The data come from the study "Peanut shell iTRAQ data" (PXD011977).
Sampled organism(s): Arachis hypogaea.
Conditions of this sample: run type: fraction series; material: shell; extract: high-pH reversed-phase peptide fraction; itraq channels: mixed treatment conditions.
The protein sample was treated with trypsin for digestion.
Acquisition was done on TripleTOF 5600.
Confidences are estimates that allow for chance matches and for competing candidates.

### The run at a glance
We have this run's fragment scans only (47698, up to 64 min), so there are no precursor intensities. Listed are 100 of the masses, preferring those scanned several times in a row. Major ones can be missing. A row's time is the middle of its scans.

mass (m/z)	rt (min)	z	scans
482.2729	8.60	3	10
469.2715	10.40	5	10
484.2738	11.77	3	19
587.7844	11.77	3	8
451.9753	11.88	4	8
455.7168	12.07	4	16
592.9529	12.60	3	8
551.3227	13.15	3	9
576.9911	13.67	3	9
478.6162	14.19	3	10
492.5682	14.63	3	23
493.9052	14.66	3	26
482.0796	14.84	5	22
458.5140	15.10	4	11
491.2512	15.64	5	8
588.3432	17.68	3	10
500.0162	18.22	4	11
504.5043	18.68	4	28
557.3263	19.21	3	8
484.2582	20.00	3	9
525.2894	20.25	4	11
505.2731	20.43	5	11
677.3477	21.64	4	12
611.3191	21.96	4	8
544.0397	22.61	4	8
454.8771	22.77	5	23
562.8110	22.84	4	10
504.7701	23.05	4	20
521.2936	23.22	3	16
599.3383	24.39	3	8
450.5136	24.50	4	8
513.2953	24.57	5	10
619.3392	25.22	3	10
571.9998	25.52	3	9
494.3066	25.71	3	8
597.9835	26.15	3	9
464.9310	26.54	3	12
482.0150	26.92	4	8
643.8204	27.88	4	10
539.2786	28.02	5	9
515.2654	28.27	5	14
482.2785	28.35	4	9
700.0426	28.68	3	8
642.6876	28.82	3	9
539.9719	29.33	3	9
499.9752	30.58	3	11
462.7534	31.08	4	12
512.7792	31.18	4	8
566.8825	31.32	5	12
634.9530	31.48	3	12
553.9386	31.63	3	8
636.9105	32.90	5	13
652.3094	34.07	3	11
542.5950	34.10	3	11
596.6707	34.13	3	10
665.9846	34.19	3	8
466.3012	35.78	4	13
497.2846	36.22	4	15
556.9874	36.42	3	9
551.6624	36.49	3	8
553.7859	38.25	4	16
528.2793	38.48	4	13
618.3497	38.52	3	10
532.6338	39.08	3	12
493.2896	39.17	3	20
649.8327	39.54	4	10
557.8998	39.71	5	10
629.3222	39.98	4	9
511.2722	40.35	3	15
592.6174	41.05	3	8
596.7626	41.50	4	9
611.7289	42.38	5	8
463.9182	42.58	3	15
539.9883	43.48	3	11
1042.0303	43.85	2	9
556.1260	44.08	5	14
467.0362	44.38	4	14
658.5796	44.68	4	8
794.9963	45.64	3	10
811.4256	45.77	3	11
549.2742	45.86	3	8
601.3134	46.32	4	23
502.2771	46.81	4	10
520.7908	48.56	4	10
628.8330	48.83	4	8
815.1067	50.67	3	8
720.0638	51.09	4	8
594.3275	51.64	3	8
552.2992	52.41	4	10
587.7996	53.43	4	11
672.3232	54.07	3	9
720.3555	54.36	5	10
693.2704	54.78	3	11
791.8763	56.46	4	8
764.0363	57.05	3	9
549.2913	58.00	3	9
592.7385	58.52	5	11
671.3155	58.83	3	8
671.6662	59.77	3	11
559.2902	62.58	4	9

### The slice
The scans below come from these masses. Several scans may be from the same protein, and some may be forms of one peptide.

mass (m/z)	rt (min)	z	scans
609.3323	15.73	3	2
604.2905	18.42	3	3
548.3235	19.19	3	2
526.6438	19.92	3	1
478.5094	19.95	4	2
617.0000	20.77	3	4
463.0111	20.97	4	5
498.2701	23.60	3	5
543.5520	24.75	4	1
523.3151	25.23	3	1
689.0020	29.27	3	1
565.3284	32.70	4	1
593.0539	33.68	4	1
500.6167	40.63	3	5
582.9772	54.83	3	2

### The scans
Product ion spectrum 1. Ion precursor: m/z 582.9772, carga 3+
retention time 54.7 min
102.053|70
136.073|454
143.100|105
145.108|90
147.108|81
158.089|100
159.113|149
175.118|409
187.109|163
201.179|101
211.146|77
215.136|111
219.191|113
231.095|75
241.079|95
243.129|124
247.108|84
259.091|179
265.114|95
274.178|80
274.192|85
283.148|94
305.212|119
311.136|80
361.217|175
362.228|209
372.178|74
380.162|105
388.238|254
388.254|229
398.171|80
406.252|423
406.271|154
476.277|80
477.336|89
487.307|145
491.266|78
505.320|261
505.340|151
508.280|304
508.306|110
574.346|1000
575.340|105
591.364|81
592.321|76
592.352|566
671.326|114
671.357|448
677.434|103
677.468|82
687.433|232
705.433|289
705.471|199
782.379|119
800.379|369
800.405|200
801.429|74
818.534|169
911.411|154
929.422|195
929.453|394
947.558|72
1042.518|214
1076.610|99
First choice: (itraq8)-TVSLLEEYFSVR - secure, 99%
Explained peaks: 102.053 is E immonium, 136.073 is Y immonium, 158.089 is y1-NH3, 159.113 is int. VS-CO, 175.118 is y1, 187.109 is int. VS, 215.136 is int. LE-CO, 231.095 is int. EE-CO, 241.079 is int. EE-H2O, 243.129 is int. LE, 259.091 is int. EE, 274.192 is y2, 305.212 is intact tag, 311.136 is int. YF, 361.217 is y3, 372.178 is int. LEE, 380.162 is int. YFS-H2O, 398.171 is int. YFS, 406.252 is b1, 477.336 is a2, 487.307 is b2-H2O, 491.266 is y4-NH3, 505.320 is b2, 508.280 is y4, 574.346 is b3-H2O, 575.340 is b3-H2O isotope, 592.352 is b3, 671.357 is y5, 687.433 is b4-H2O, 705.433 is b4, 782.379 is y6-H2O, 800.405 is y6, 818.534 is b5, 911.411 is y7-H2O, 929.422 is y7, 947.558 is b6, 1042.518 is y8, 1076.610 is b7

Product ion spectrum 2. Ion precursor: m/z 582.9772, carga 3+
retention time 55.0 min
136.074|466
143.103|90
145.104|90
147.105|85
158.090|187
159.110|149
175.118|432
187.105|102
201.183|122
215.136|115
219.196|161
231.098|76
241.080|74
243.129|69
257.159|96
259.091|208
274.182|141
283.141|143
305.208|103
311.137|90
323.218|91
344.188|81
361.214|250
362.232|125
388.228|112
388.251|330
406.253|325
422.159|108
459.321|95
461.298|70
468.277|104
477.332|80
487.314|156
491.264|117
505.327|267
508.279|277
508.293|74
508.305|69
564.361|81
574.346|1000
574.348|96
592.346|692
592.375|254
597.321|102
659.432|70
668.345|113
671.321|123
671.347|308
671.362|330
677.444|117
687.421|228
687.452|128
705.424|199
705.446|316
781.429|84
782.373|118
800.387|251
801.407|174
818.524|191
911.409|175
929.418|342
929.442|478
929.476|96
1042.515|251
The same precursor as scan 1 and at about the same time. Recurring here: scan 1's b5, y1, y3, y4, y5, y6, y7 and y8.
First choice: (itraq8)-TVSLLEEYFSVR - secure, 99%
Explained peaks: 136.074 is Y immonium, 158.090 is y1-NH3, 159.110 is int. VS-CO, 175.118 is y1, 187.105 is int. VS, 215.136 is int. LE-CO, 231.098 is int. EE-CO, 241.080 is int. EE-H2O, 243.129 is int. LE, 257.159 is y2-NH3, 259.091 is int. EE, 274.182 is y2, 283.141 is int. YF-CO, 305.208 is intact tag, 311.137 is int. YF, 344.188 is y3-NH3, 361.214 is y3, 406.253 is b1, 422.159 is int. EEY, 477.332 is a2, 487.314 is b2-H2O, 491.264 is y4-NH3, 505.327 is b2, 508.293 is y4, 564.361 is a3, 574.348 is b3-H2O, 592.375 is b3, 671.347 is y5, 671.362 is y11^2, 677.444 is a4, 687.421 is b4-H2O, 705.446 is b4, 782.373 is y6-H2O, 800.387 is y6, 818.524 is b5, 911.409 is y7-H2O, 929.442 is y7, 1042.515 is y8

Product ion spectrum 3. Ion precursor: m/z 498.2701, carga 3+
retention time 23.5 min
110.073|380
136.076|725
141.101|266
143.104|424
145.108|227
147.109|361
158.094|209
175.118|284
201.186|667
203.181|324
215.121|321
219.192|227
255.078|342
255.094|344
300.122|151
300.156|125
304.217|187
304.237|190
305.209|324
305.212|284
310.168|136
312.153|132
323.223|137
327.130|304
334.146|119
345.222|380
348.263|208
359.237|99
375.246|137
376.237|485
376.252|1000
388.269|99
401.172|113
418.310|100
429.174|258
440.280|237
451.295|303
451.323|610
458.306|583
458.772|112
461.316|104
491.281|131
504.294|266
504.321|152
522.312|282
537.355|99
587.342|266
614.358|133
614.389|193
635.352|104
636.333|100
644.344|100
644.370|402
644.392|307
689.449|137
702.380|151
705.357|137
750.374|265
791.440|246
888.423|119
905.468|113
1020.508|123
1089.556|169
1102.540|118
First choice: (itraq8)-APNNFGEIIGR via the M+1 peak - uncertain, 45%; (itraq8)-APN(deam)NFGEIIGR - outside chance, 35%; (itraq8)-APNN(deam)FGEIIGR - outside chance, 15%
Either deamidation, or the instrument picked a heavier isotope.
Explained peaks (first sequence): 158.094 is y1-NH3, 175.118 is y1, 300.156 is int. GEI, 305.212 is intact tag, 345.222 is y3, 376.252 is b1, 458.306 is y4, 587.342 is b3, 644.370 is y6, 791.440 is y7, 905.468 is b6

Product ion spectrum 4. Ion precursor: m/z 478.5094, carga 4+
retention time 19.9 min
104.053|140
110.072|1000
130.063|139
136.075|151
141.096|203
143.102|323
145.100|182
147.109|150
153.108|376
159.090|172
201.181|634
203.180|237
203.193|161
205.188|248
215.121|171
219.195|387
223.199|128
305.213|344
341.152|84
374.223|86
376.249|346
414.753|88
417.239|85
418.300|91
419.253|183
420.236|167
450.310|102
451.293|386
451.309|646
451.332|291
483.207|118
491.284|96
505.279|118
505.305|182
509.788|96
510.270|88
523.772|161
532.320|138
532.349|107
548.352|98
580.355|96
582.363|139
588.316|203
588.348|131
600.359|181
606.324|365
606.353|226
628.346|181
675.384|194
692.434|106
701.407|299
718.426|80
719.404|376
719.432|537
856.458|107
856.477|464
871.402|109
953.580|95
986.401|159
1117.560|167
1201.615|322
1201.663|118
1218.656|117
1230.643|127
First choice: (itraq8)-AETLHVMDQMK(itraq8) - secure, 99%
Explained peaks: 104.053 is M immonium, 110.072 is H immonium, 305.213 is intact tag, 376.249 is b1, 451.309 is y1, 483.207 is int. HVMD, 505.305 is b2, 582.363 is y2, 588.316 is b3-H2O, 606.353 is b3, 701.407 is b4-H2O, 719.432 is b4, 856.477 is b5, 1201.615 is b8

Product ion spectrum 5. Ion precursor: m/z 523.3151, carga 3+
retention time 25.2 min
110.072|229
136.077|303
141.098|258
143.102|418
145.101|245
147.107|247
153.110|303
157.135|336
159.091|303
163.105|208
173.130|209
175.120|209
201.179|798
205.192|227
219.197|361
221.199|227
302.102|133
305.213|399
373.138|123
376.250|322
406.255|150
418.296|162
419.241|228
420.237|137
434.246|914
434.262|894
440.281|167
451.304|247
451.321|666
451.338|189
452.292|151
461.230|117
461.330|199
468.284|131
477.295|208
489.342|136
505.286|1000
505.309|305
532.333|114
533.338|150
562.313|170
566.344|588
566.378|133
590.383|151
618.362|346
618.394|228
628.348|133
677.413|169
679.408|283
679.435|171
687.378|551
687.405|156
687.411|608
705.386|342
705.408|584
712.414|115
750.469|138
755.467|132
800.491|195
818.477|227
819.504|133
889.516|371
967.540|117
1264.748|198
First choice: (itraq8)-EAISLALDK(itraq8) - secure, 99%
Explained peaks: 305.213 is intact tag, 406.255 is a1, 434.262 is b1, 451.321 is y1, 477.295 is a2, 505.286 is b2, 532.333 is y7^2, 566.344 is y2, 590.383 is a3, 618.362 is b3, 677.413 is a4, 679.435 is y3, 687.405 is b4-H2O, 705.408 is b4, 750.469 is y4, 800.491 is b5-H2O, 818.477 is b5, 889.516 is b6

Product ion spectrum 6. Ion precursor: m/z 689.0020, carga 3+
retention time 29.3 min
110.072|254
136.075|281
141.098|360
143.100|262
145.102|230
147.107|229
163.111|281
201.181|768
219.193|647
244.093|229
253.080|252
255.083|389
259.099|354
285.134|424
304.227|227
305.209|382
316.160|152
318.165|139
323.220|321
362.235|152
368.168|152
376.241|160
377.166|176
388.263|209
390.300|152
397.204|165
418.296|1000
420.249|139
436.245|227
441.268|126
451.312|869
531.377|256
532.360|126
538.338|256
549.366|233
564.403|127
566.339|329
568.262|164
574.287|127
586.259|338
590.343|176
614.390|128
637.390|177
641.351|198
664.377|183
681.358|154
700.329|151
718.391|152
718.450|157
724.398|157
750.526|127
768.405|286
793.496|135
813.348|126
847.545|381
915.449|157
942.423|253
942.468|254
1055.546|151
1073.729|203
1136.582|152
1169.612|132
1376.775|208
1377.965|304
First choice: FHTEALNELLESDDK(itraq8) - secure, 99%
Explained peaks: 110.072 is H immonium, 285.134 is b2, 305.209 is intact tag, 368.168 is b3-H2O, 451.312 is y1, 566.339 is y2, 568.262 is b5-H2O, 586.259 is b5, 681.358 is y3, 768.405 is y4, 942.423 is b8

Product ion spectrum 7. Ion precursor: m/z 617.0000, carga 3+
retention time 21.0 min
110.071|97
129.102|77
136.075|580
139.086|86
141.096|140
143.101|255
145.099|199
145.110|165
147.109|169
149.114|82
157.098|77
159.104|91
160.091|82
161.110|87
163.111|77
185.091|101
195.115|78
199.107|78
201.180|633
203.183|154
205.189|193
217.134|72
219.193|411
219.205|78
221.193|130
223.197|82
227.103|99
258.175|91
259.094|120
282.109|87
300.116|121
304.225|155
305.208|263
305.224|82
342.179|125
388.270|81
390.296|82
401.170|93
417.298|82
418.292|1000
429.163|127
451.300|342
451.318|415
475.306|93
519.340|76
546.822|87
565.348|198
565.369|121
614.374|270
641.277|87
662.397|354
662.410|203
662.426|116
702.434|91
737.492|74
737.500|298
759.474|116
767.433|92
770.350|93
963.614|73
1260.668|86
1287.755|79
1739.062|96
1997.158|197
First choice: (itraq8)-LPPFPSDEPGGK(itraq8) - probable, 90%
Explained peaks: 305.208 is intact tag, 390.296 is a1, 418.292 is b1, 451.318 is y1, 565.369 is y3, 662.410 is y4, 759.474 is b4

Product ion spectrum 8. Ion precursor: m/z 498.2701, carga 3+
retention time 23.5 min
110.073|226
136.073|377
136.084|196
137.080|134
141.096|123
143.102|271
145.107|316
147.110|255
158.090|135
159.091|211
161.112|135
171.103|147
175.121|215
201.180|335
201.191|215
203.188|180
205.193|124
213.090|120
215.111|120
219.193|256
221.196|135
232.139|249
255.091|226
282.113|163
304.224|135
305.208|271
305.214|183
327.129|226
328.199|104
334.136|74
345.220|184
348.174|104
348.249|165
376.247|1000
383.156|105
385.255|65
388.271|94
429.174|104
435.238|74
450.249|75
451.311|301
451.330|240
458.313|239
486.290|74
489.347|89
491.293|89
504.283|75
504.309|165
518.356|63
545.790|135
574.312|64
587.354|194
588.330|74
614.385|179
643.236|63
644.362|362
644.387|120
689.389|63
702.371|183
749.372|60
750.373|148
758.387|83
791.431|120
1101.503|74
First choice: (itraq8)-APN(deam)NFGEIIGR - favoured, 75%; (itraq8)-APNNFGEIIGR via the M+1 peak - outside chance, 10%; (itraq8)-APNN(deam)FGEIIGR - outside chance, 5%
Either deamidation, or the instrument picked a heavier isotope.
Explained peaks (first sequence): 158.090 is y1-NH3, 175.121 is y1, 215.111 is y2-NH3, 232.139 is y2, 305.214 is intact tag, 327.129 is int. PN(deam)N, 328.199 is y3-NH3, 334.136 is int. FGE, 345.220 is y3, 348.249 is a1, 376.247 is b1, 458.313 is y4, 587.354 is y5, 588.330 is b3, 644.362 is y6, 702.371 is b4, 791.431 is y7

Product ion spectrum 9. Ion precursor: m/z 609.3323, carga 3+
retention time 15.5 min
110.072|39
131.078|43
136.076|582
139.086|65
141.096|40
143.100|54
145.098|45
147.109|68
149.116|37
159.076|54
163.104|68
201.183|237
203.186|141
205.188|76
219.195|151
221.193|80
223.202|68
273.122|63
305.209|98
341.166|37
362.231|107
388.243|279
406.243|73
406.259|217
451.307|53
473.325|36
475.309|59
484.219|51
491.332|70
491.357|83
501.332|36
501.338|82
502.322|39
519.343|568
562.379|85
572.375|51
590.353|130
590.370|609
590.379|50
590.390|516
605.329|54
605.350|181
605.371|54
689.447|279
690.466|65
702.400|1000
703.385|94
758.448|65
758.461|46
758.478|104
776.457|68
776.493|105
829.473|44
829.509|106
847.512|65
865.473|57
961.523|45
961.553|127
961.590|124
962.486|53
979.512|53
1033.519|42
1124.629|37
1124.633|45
First choice: not identified

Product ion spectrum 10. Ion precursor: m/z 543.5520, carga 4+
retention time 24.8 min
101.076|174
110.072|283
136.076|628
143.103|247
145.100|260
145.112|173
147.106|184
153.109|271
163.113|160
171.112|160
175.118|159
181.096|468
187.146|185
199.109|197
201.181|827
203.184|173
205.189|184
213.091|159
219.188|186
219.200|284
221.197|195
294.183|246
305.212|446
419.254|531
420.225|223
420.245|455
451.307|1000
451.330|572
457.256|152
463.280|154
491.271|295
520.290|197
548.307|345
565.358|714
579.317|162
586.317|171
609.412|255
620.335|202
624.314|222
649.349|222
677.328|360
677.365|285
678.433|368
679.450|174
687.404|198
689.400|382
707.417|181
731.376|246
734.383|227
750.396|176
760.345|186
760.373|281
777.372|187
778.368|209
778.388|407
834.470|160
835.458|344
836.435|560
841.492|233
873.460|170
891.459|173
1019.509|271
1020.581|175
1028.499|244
First choice: (itraq8)-NEETLQPTIYLNK(itraq8) - secure, 99%
Explained peaks: 136.076 is Y immonium, 305.212 is intact tag, 419.254 is b1, 451.307 is y1, 491.271 is int. TIYL, 520.290 is a2, 548.307 is b2, 565.358 is y2, 649.349 is a3, 677.328 is b3, 678.433 is y3, 760.373 is b4-H2O, 778.388 is b4, 841.492 is y4, 873.460 is b5-H2O, 891.459 is b5, 1019.509 is b6

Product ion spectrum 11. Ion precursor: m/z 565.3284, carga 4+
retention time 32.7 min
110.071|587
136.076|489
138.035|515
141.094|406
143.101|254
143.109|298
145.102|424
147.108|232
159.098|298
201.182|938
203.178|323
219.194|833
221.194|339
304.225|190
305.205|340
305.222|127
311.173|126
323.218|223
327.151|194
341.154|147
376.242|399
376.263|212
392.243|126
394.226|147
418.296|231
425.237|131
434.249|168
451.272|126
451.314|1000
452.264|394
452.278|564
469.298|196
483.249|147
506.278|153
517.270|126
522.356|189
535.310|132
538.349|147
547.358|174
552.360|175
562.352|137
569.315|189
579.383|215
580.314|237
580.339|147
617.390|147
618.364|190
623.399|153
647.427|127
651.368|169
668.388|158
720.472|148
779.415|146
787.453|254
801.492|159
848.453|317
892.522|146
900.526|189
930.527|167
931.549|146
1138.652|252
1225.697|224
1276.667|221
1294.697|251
First choice: (itraq8)-AGLALAEHASSILPATK(itraq8) - secure, 99%
Explained peaks: 110.071 is H immonium, 305.205 is intact tag, 376.242 is b1, 451.314 is y1, 552.360 is y2, 617.390 is b4, 623.399 is y3, 720.472 is y4, 801.492 is b6, 848.453 is y14-NH3^2, 930.527 is b7, 1138.652 is b9, 1225.697 is b10, 1294.697 is b11-H2O

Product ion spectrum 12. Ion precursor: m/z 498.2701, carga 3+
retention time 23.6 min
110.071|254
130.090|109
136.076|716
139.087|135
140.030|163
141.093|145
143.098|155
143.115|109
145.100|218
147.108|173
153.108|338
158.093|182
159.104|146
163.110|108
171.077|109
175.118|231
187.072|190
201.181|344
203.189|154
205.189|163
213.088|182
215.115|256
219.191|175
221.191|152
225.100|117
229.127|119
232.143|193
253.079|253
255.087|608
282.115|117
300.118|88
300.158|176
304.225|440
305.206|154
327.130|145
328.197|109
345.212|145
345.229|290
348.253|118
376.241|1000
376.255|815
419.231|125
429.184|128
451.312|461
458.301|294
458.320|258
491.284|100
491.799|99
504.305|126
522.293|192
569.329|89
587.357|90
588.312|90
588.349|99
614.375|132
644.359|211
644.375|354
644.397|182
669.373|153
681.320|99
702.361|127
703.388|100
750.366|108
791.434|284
First choice: (itraq8)-APN(deam)NFGEIIGR - uncertain, 55%; (itraq8)-APNNFGEIIGR via the M+1 peak - outside chance, 20%; (itraq8)-APNN(deam)FGEIIGR - outside chance, 20%
Explained peaks (first sequence): 158.093 is y1-NH3, 175.118 is y1, 215.115 is y2-NH3, 232.143 is y2, 300.158 is int. GEI, 327.130 is int. PN(deam)N, 328.197 is y3-NH3, 345.229 is y3, 348.253 is a1, 376.255 is b1, 458.301 is y4, 569.329 is y5-H2O, 587.357 is y5, 588.312 is b3, 644.375 is y6, 702.361 is b4, 791.434 is y7

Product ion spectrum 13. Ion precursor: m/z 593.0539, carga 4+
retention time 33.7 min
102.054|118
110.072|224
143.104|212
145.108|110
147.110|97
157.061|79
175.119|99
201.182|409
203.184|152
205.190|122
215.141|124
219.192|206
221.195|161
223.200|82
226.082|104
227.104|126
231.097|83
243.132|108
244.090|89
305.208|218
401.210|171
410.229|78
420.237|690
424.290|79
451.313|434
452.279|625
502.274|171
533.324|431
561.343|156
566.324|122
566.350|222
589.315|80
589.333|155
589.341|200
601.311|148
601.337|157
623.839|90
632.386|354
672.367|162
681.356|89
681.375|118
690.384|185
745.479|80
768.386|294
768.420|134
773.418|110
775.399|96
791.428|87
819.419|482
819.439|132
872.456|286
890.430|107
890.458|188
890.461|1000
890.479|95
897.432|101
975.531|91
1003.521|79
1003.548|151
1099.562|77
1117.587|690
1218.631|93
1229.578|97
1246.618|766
Against scan 6, this peptide measures about 304.20 Da heavier. The peaks in common include scan 6's y1, y2 and y4. Shifted by that mass: that scan's b2 to 589.341, b5 to 890.461, b8 to 1246.618.
First choice: (itraq8)-FHTEALNELLESDDK(itraq8) - secure, 99%
Explained peaks: 102.054 is E immonium, 110.072 is H immonium, 215.141 is int. EL-CO, 226.082 is int. NE-H2O, 231.097 is int. TE, 243.132 is int. EL, 244.090 is int. NE, 305.208 is intact tag, 401.210 is b4-H2O^2, 410.229 is b4^2, 424.290 is a1, 451.313 is y1, 452.279 is b1, 502.274 is b6^2, 561.343 is a2, 566.350 is y2, 589.341 is b2, 623.839 is b8^2, 672.367 is b3-H2O, 681.375 is y3, 690.384 is b3, 768.420 is y4, 791.428 is a4, 819.439 is b4, 872.456 is b5-H2O, 890.461 is b5, 897.432 is y5, 1003.548 is b6, 1099.562 is b7-H2O, 1117.587 is b7, 1218.631 is a8, 1229.578 is b8-NH3, 1246.618 is b8

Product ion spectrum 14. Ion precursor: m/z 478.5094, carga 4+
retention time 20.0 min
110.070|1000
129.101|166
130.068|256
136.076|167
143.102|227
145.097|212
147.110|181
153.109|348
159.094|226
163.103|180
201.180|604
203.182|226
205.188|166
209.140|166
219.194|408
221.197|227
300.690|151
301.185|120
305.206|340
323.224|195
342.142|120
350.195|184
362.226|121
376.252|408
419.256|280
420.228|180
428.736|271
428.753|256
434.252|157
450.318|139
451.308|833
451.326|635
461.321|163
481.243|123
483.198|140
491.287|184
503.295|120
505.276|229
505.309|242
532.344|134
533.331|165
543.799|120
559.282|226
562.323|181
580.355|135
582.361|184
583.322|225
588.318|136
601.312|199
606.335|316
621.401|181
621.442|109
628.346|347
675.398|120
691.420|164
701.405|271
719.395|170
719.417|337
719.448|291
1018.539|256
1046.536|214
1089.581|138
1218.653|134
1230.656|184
Same precursor as scan 4 and at about the same time. Shared peaks include scan 4's b1, b4 and y2.
First choice: (itraq8)-AETLHVMDQMK(itraq8) - secure, 99%
Explained peaks: 110.070 is H immonium, 376.252 is b1, 428.753 is b5^2, 451.326 is y1, 481.243 is int. ETLH, 483.198 is int. HVMD, 505.276 is b2, 543.799 is b7^2, 582.361 is y2, 588.318 is b3-H2O, 601.312 is b8^2, 606.335 is b3, 691.420 is a4, 701.405 is b4-H2O, 719.417 is b4

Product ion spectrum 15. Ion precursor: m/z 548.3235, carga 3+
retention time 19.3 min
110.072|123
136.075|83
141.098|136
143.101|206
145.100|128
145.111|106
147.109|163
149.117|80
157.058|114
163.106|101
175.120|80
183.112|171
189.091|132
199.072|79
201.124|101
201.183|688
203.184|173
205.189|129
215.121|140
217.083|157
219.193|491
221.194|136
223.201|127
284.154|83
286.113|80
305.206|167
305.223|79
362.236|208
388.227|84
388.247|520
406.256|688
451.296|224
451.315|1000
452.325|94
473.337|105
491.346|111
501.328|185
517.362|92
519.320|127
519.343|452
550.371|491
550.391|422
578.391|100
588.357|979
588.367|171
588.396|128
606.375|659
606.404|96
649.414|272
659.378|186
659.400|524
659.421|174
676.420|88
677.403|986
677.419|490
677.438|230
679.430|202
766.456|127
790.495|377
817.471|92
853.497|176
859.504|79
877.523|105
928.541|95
First choice: (itraq8)-TISAISSEVK(itraq8) - secure, 99%
Explained peaks: 406.256 is b1, 451.315 is y1, 452.325 is y1 isotope, 491.346 is a2, 501.328 is b2-H2O, 519.320 is y7^2, 519.343 is b2, 550.391 is y2, 578.391 is a3, 588.367 is b3-H2O, 606.375 is b3, 649.414 is a4, 659.400 is b4-H2O, 677.419 is b4, 679.430 is y3, 766.456 is y4, 790.495 is b5, 853.497 is y5, 859.504 is b6-H2O, 877.523 is b6

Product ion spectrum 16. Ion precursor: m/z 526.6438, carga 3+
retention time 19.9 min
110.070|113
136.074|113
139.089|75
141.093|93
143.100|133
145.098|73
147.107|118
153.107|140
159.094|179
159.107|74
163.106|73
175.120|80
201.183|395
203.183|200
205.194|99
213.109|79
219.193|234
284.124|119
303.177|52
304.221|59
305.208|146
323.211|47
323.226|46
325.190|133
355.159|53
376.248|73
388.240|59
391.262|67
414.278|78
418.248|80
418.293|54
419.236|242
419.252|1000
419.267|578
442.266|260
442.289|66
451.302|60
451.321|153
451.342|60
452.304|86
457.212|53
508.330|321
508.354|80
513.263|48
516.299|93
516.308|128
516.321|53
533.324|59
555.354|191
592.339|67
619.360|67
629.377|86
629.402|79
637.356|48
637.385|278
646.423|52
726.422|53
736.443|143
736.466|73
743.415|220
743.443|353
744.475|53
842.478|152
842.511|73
First choice: (itraq8)-NPLNVVEGK(itraq8) - secure, 99%
Explained peaks: 305.208 is intact tag, 325.190 is int. PLN, 391.262 is a1, 418.248 is y5^2, 419.252 is b1, 451.321 is y1, 508.330 is y2, 516.308 is b2, 619.360 is y3-H2O, 629.402 is b3, 637.385 is y3, 726.422 is b4-NH3, 736.443 is y4, 743.443 is b4, 842.511 is b5

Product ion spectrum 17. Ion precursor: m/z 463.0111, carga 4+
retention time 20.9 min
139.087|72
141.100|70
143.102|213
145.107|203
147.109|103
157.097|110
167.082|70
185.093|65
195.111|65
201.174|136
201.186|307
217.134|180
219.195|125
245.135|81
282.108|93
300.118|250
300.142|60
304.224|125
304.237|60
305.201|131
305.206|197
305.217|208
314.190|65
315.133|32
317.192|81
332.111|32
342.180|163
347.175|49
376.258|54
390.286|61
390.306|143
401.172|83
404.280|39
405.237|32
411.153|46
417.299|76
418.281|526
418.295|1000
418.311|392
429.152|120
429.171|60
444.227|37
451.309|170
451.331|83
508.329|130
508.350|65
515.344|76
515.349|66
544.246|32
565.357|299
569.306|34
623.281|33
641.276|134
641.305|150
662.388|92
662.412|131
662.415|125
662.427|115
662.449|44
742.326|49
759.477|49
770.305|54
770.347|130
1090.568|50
Same neutral mass as scan 7, at another charge and at about the same time. Shared peaks include that scan's b1, b4, y1, y3 and y4.
First choice: (itraq8)-LPPFPSDEPGGK(itraq8) - secure, 99%
Explained peaks: 282.108 is int. PSD-H2O, 300.118 is int. PSD, 305.217 is intact tag, 332.111 is int. SDE, 342.180 is int. PPF, 390.306 is a1, 418.295 is b1, 451.309 is y1, 508.350 is y2, 515.349 is b2, 544.246 is int. PFPSD, 565.357 is y3, 662.415 is y4, 759.477 is b4, 1090.568 is y8

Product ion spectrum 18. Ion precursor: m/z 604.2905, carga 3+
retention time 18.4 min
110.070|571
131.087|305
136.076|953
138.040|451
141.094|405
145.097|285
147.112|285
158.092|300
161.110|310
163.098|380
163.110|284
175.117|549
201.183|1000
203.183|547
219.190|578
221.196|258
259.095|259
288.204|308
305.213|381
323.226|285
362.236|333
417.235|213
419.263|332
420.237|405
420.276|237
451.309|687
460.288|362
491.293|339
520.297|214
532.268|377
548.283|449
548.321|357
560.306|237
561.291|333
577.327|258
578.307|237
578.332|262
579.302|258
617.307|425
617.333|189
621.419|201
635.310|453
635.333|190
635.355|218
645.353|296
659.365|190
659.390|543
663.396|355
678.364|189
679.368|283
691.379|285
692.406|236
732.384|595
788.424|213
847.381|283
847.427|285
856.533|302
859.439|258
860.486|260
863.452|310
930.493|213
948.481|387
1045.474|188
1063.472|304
First choice: (itraq8)-GGESIDTN(deam)SLDELR - secure, 98%
Explained peaks: 158.092 is y1-NH3, 175.117 is y1, 288.204 is y2, 305.213 is intact tag, 362.236 is b1, 417.235 is y3, 419.263 is b2, 520.297 is a3, 532.268 is y4, 548.283 is b3, 617.307 is b4-H2O, 635.333 is b4, 645.353 is y5, 732.384 is y6, 847.427 is y7, 863.452 is b6, 948.481 is y8, 1045.474 is y9-H2O, 1063.472 is y9

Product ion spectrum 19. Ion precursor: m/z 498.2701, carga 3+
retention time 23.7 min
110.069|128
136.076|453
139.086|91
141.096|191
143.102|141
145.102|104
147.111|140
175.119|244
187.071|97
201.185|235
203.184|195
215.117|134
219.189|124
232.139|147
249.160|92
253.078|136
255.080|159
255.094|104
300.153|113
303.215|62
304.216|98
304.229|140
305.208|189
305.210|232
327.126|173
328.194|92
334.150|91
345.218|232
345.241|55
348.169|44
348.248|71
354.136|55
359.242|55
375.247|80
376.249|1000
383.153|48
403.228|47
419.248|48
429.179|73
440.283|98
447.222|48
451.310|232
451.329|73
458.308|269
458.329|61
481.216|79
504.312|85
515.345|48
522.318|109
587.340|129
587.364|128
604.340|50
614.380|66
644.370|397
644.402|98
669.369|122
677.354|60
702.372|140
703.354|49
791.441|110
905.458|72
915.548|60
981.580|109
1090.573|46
First choice: (itraq8)-APN(deam)NFGEIIGR - uncertain, 40%; (itraq8)-APNN(deam)FGEIIGR - outside chance, 30%; (itraq8)-APNNFGEIIGR via the M+1 peak - outside chance, 25%
Explained peaks (first sequence): 175.119 is y1, 215.117 is y2-NH3, 232.139 is y2, 300.153 is int. GEI, 305.210 is intact tag, 327.126 is int. PN(deam)N, 328.194 is y3-NH3, 345.218 is y3, 348.248 is a1, 376.249 is b1, 447.222 is int. FGEI, 458.308 is y4, 587.340 is y5, 644.370 is y6, 702.372 is b4, 791.441 is y7

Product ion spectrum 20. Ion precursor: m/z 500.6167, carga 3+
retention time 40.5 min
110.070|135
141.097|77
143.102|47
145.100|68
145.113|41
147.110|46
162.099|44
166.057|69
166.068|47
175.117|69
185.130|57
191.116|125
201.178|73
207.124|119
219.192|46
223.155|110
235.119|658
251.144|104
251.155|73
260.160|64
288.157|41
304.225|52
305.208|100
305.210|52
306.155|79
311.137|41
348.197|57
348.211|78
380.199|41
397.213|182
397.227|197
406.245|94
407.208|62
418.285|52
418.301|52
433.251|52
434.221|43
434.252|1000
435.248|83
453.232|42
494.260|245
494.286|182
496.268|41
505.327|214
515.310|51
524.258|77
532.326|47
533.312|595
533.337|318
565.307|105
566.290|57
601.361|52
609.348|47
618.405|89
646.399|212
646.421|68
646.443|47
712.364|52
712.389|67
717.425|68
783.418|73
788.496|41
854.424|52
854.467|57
First choice: (itraq8)-EVLAAFAPHLQ - secure, 99%
Explained peaks: 110.070 is H immonium, 185.130 is int. LA, 207.124 is int. PH-CO, 223.155 is int. HL-CO, 235.119 is int. PH, 251.144 is int. HL, 260.160 is y2, 305.210 is intact tag, 306.155 is int. APH, 348.197 is int. PHL, 380.199 is y3-NH3, 397.213 is y3, 406.245 is a1, 434.252 is b1, 435.248 is b1 isotope, 494.260 is y4, 505.327 is a2, 515.310 is b2-H2O, 533.312 is b2, 565.307 is y5, 618.405 is a3, 646.399 is b3, 712.389 is y6, 717.425 is b4, 783.418 is y7, 788.496 is b5, 854.467 is y8

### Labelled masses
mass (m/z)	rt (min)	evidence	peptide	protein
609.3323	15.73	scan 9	unlabelled	-
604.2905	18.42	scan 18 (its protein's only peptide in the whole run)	(itraq8)-GGESIDTN(deam)SLDELR	Single-stranded DNA-binding protein (A0A445ED05) (rests on one peptide)
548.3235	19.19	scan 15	(itraq8)-TISAISSEVK(itraq8)	Acetyltransferase component of pyruvate dehydrogenase complex (A0A444XRV9)
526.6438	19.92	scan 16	(itraq8)-NPLNVVEGK(itraq8)	alanine--glyoxylate transaminase (A0A445AL94)
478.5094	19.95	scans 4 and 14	(itraq8)-AETLHVMDQMK(itraq8)	alanine--glyoxylate transaminase (A0A445AL94)
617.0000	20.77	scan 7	(itraq8)-LPPFPSDEPGGK(itraq8)	MI domain-containing protein (A0A445EN38)
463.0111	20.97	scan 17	(itraq8)-LPPFPSDEPGGK(itraq8)	MI domain-containing protein (A0A445EN38)
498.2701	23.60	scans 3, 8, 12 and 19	(itraq8)-APN(deam)NFGEIIGR (uncertain)	MI domain-containing protein (A0A445EN38)
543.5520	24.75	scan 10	(itraq8)-NEETLQPTIYLNK(itraq8)	uracil phosphoribosyltransferase (A0A445EBJ5)
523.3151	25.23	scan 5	(itraq8)-EAISLALDK(itraq8)	MI domain-containing protein (A0A445EN38)
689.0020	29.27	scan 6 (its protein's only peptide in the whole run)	FHTEALNELLESDDK(itraq8)	eRF1/Pelota-like N-terminal domain-containing protein (A0A445CT80) (rests on one peptide)
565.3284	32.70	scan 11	(itraq8)-AGLALAEHASSILPATK(itraq8)	uracil phosphoribosyltransferase (A0A445EBJ5)
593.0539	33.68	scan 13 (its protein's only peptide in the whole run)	(itraq8)-FHTEALNELLESDDK(itraq8)	eRF1/Pelota-like N-terminal domain-containing protein (A0A445CT80) (rests on one peptide)
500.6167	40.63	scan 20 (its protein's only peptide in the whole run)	(itraq8)-EVLAAFAPHLQ	Nudix hydrolase 26 (A0A6B9VE69) (rests on one peptide)
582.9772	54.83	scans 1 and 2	(itraq8)-TVSLLEEYFSVR	MI domain-containing protein (A0A445EN38)

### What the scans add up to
- Scans 1, 2, 3, 5, 7, 8, 12, 17 and 19: 4 peptides of MI domain-containing protein (Ahy_A01g001384, A0A445EN38). These scans cover residues 289-300, 641-652, 676-684 and 731-741 of its 801 residues.
- Scans 4, 14 and 16: 2 peptides of alanine--glyoxylate transaminase (Ahy_B02g061478, A0A445AL94). These scans cover residues 79-87 and 425-435 of its 478 residues.
- Scans 10 and 11: 2 peptides of uracil phosphoribosyltransferase (Ahy_A02g007067, A0A445EBJ5). These scans cover residues 157-173 and 182-194 of its 288 residues.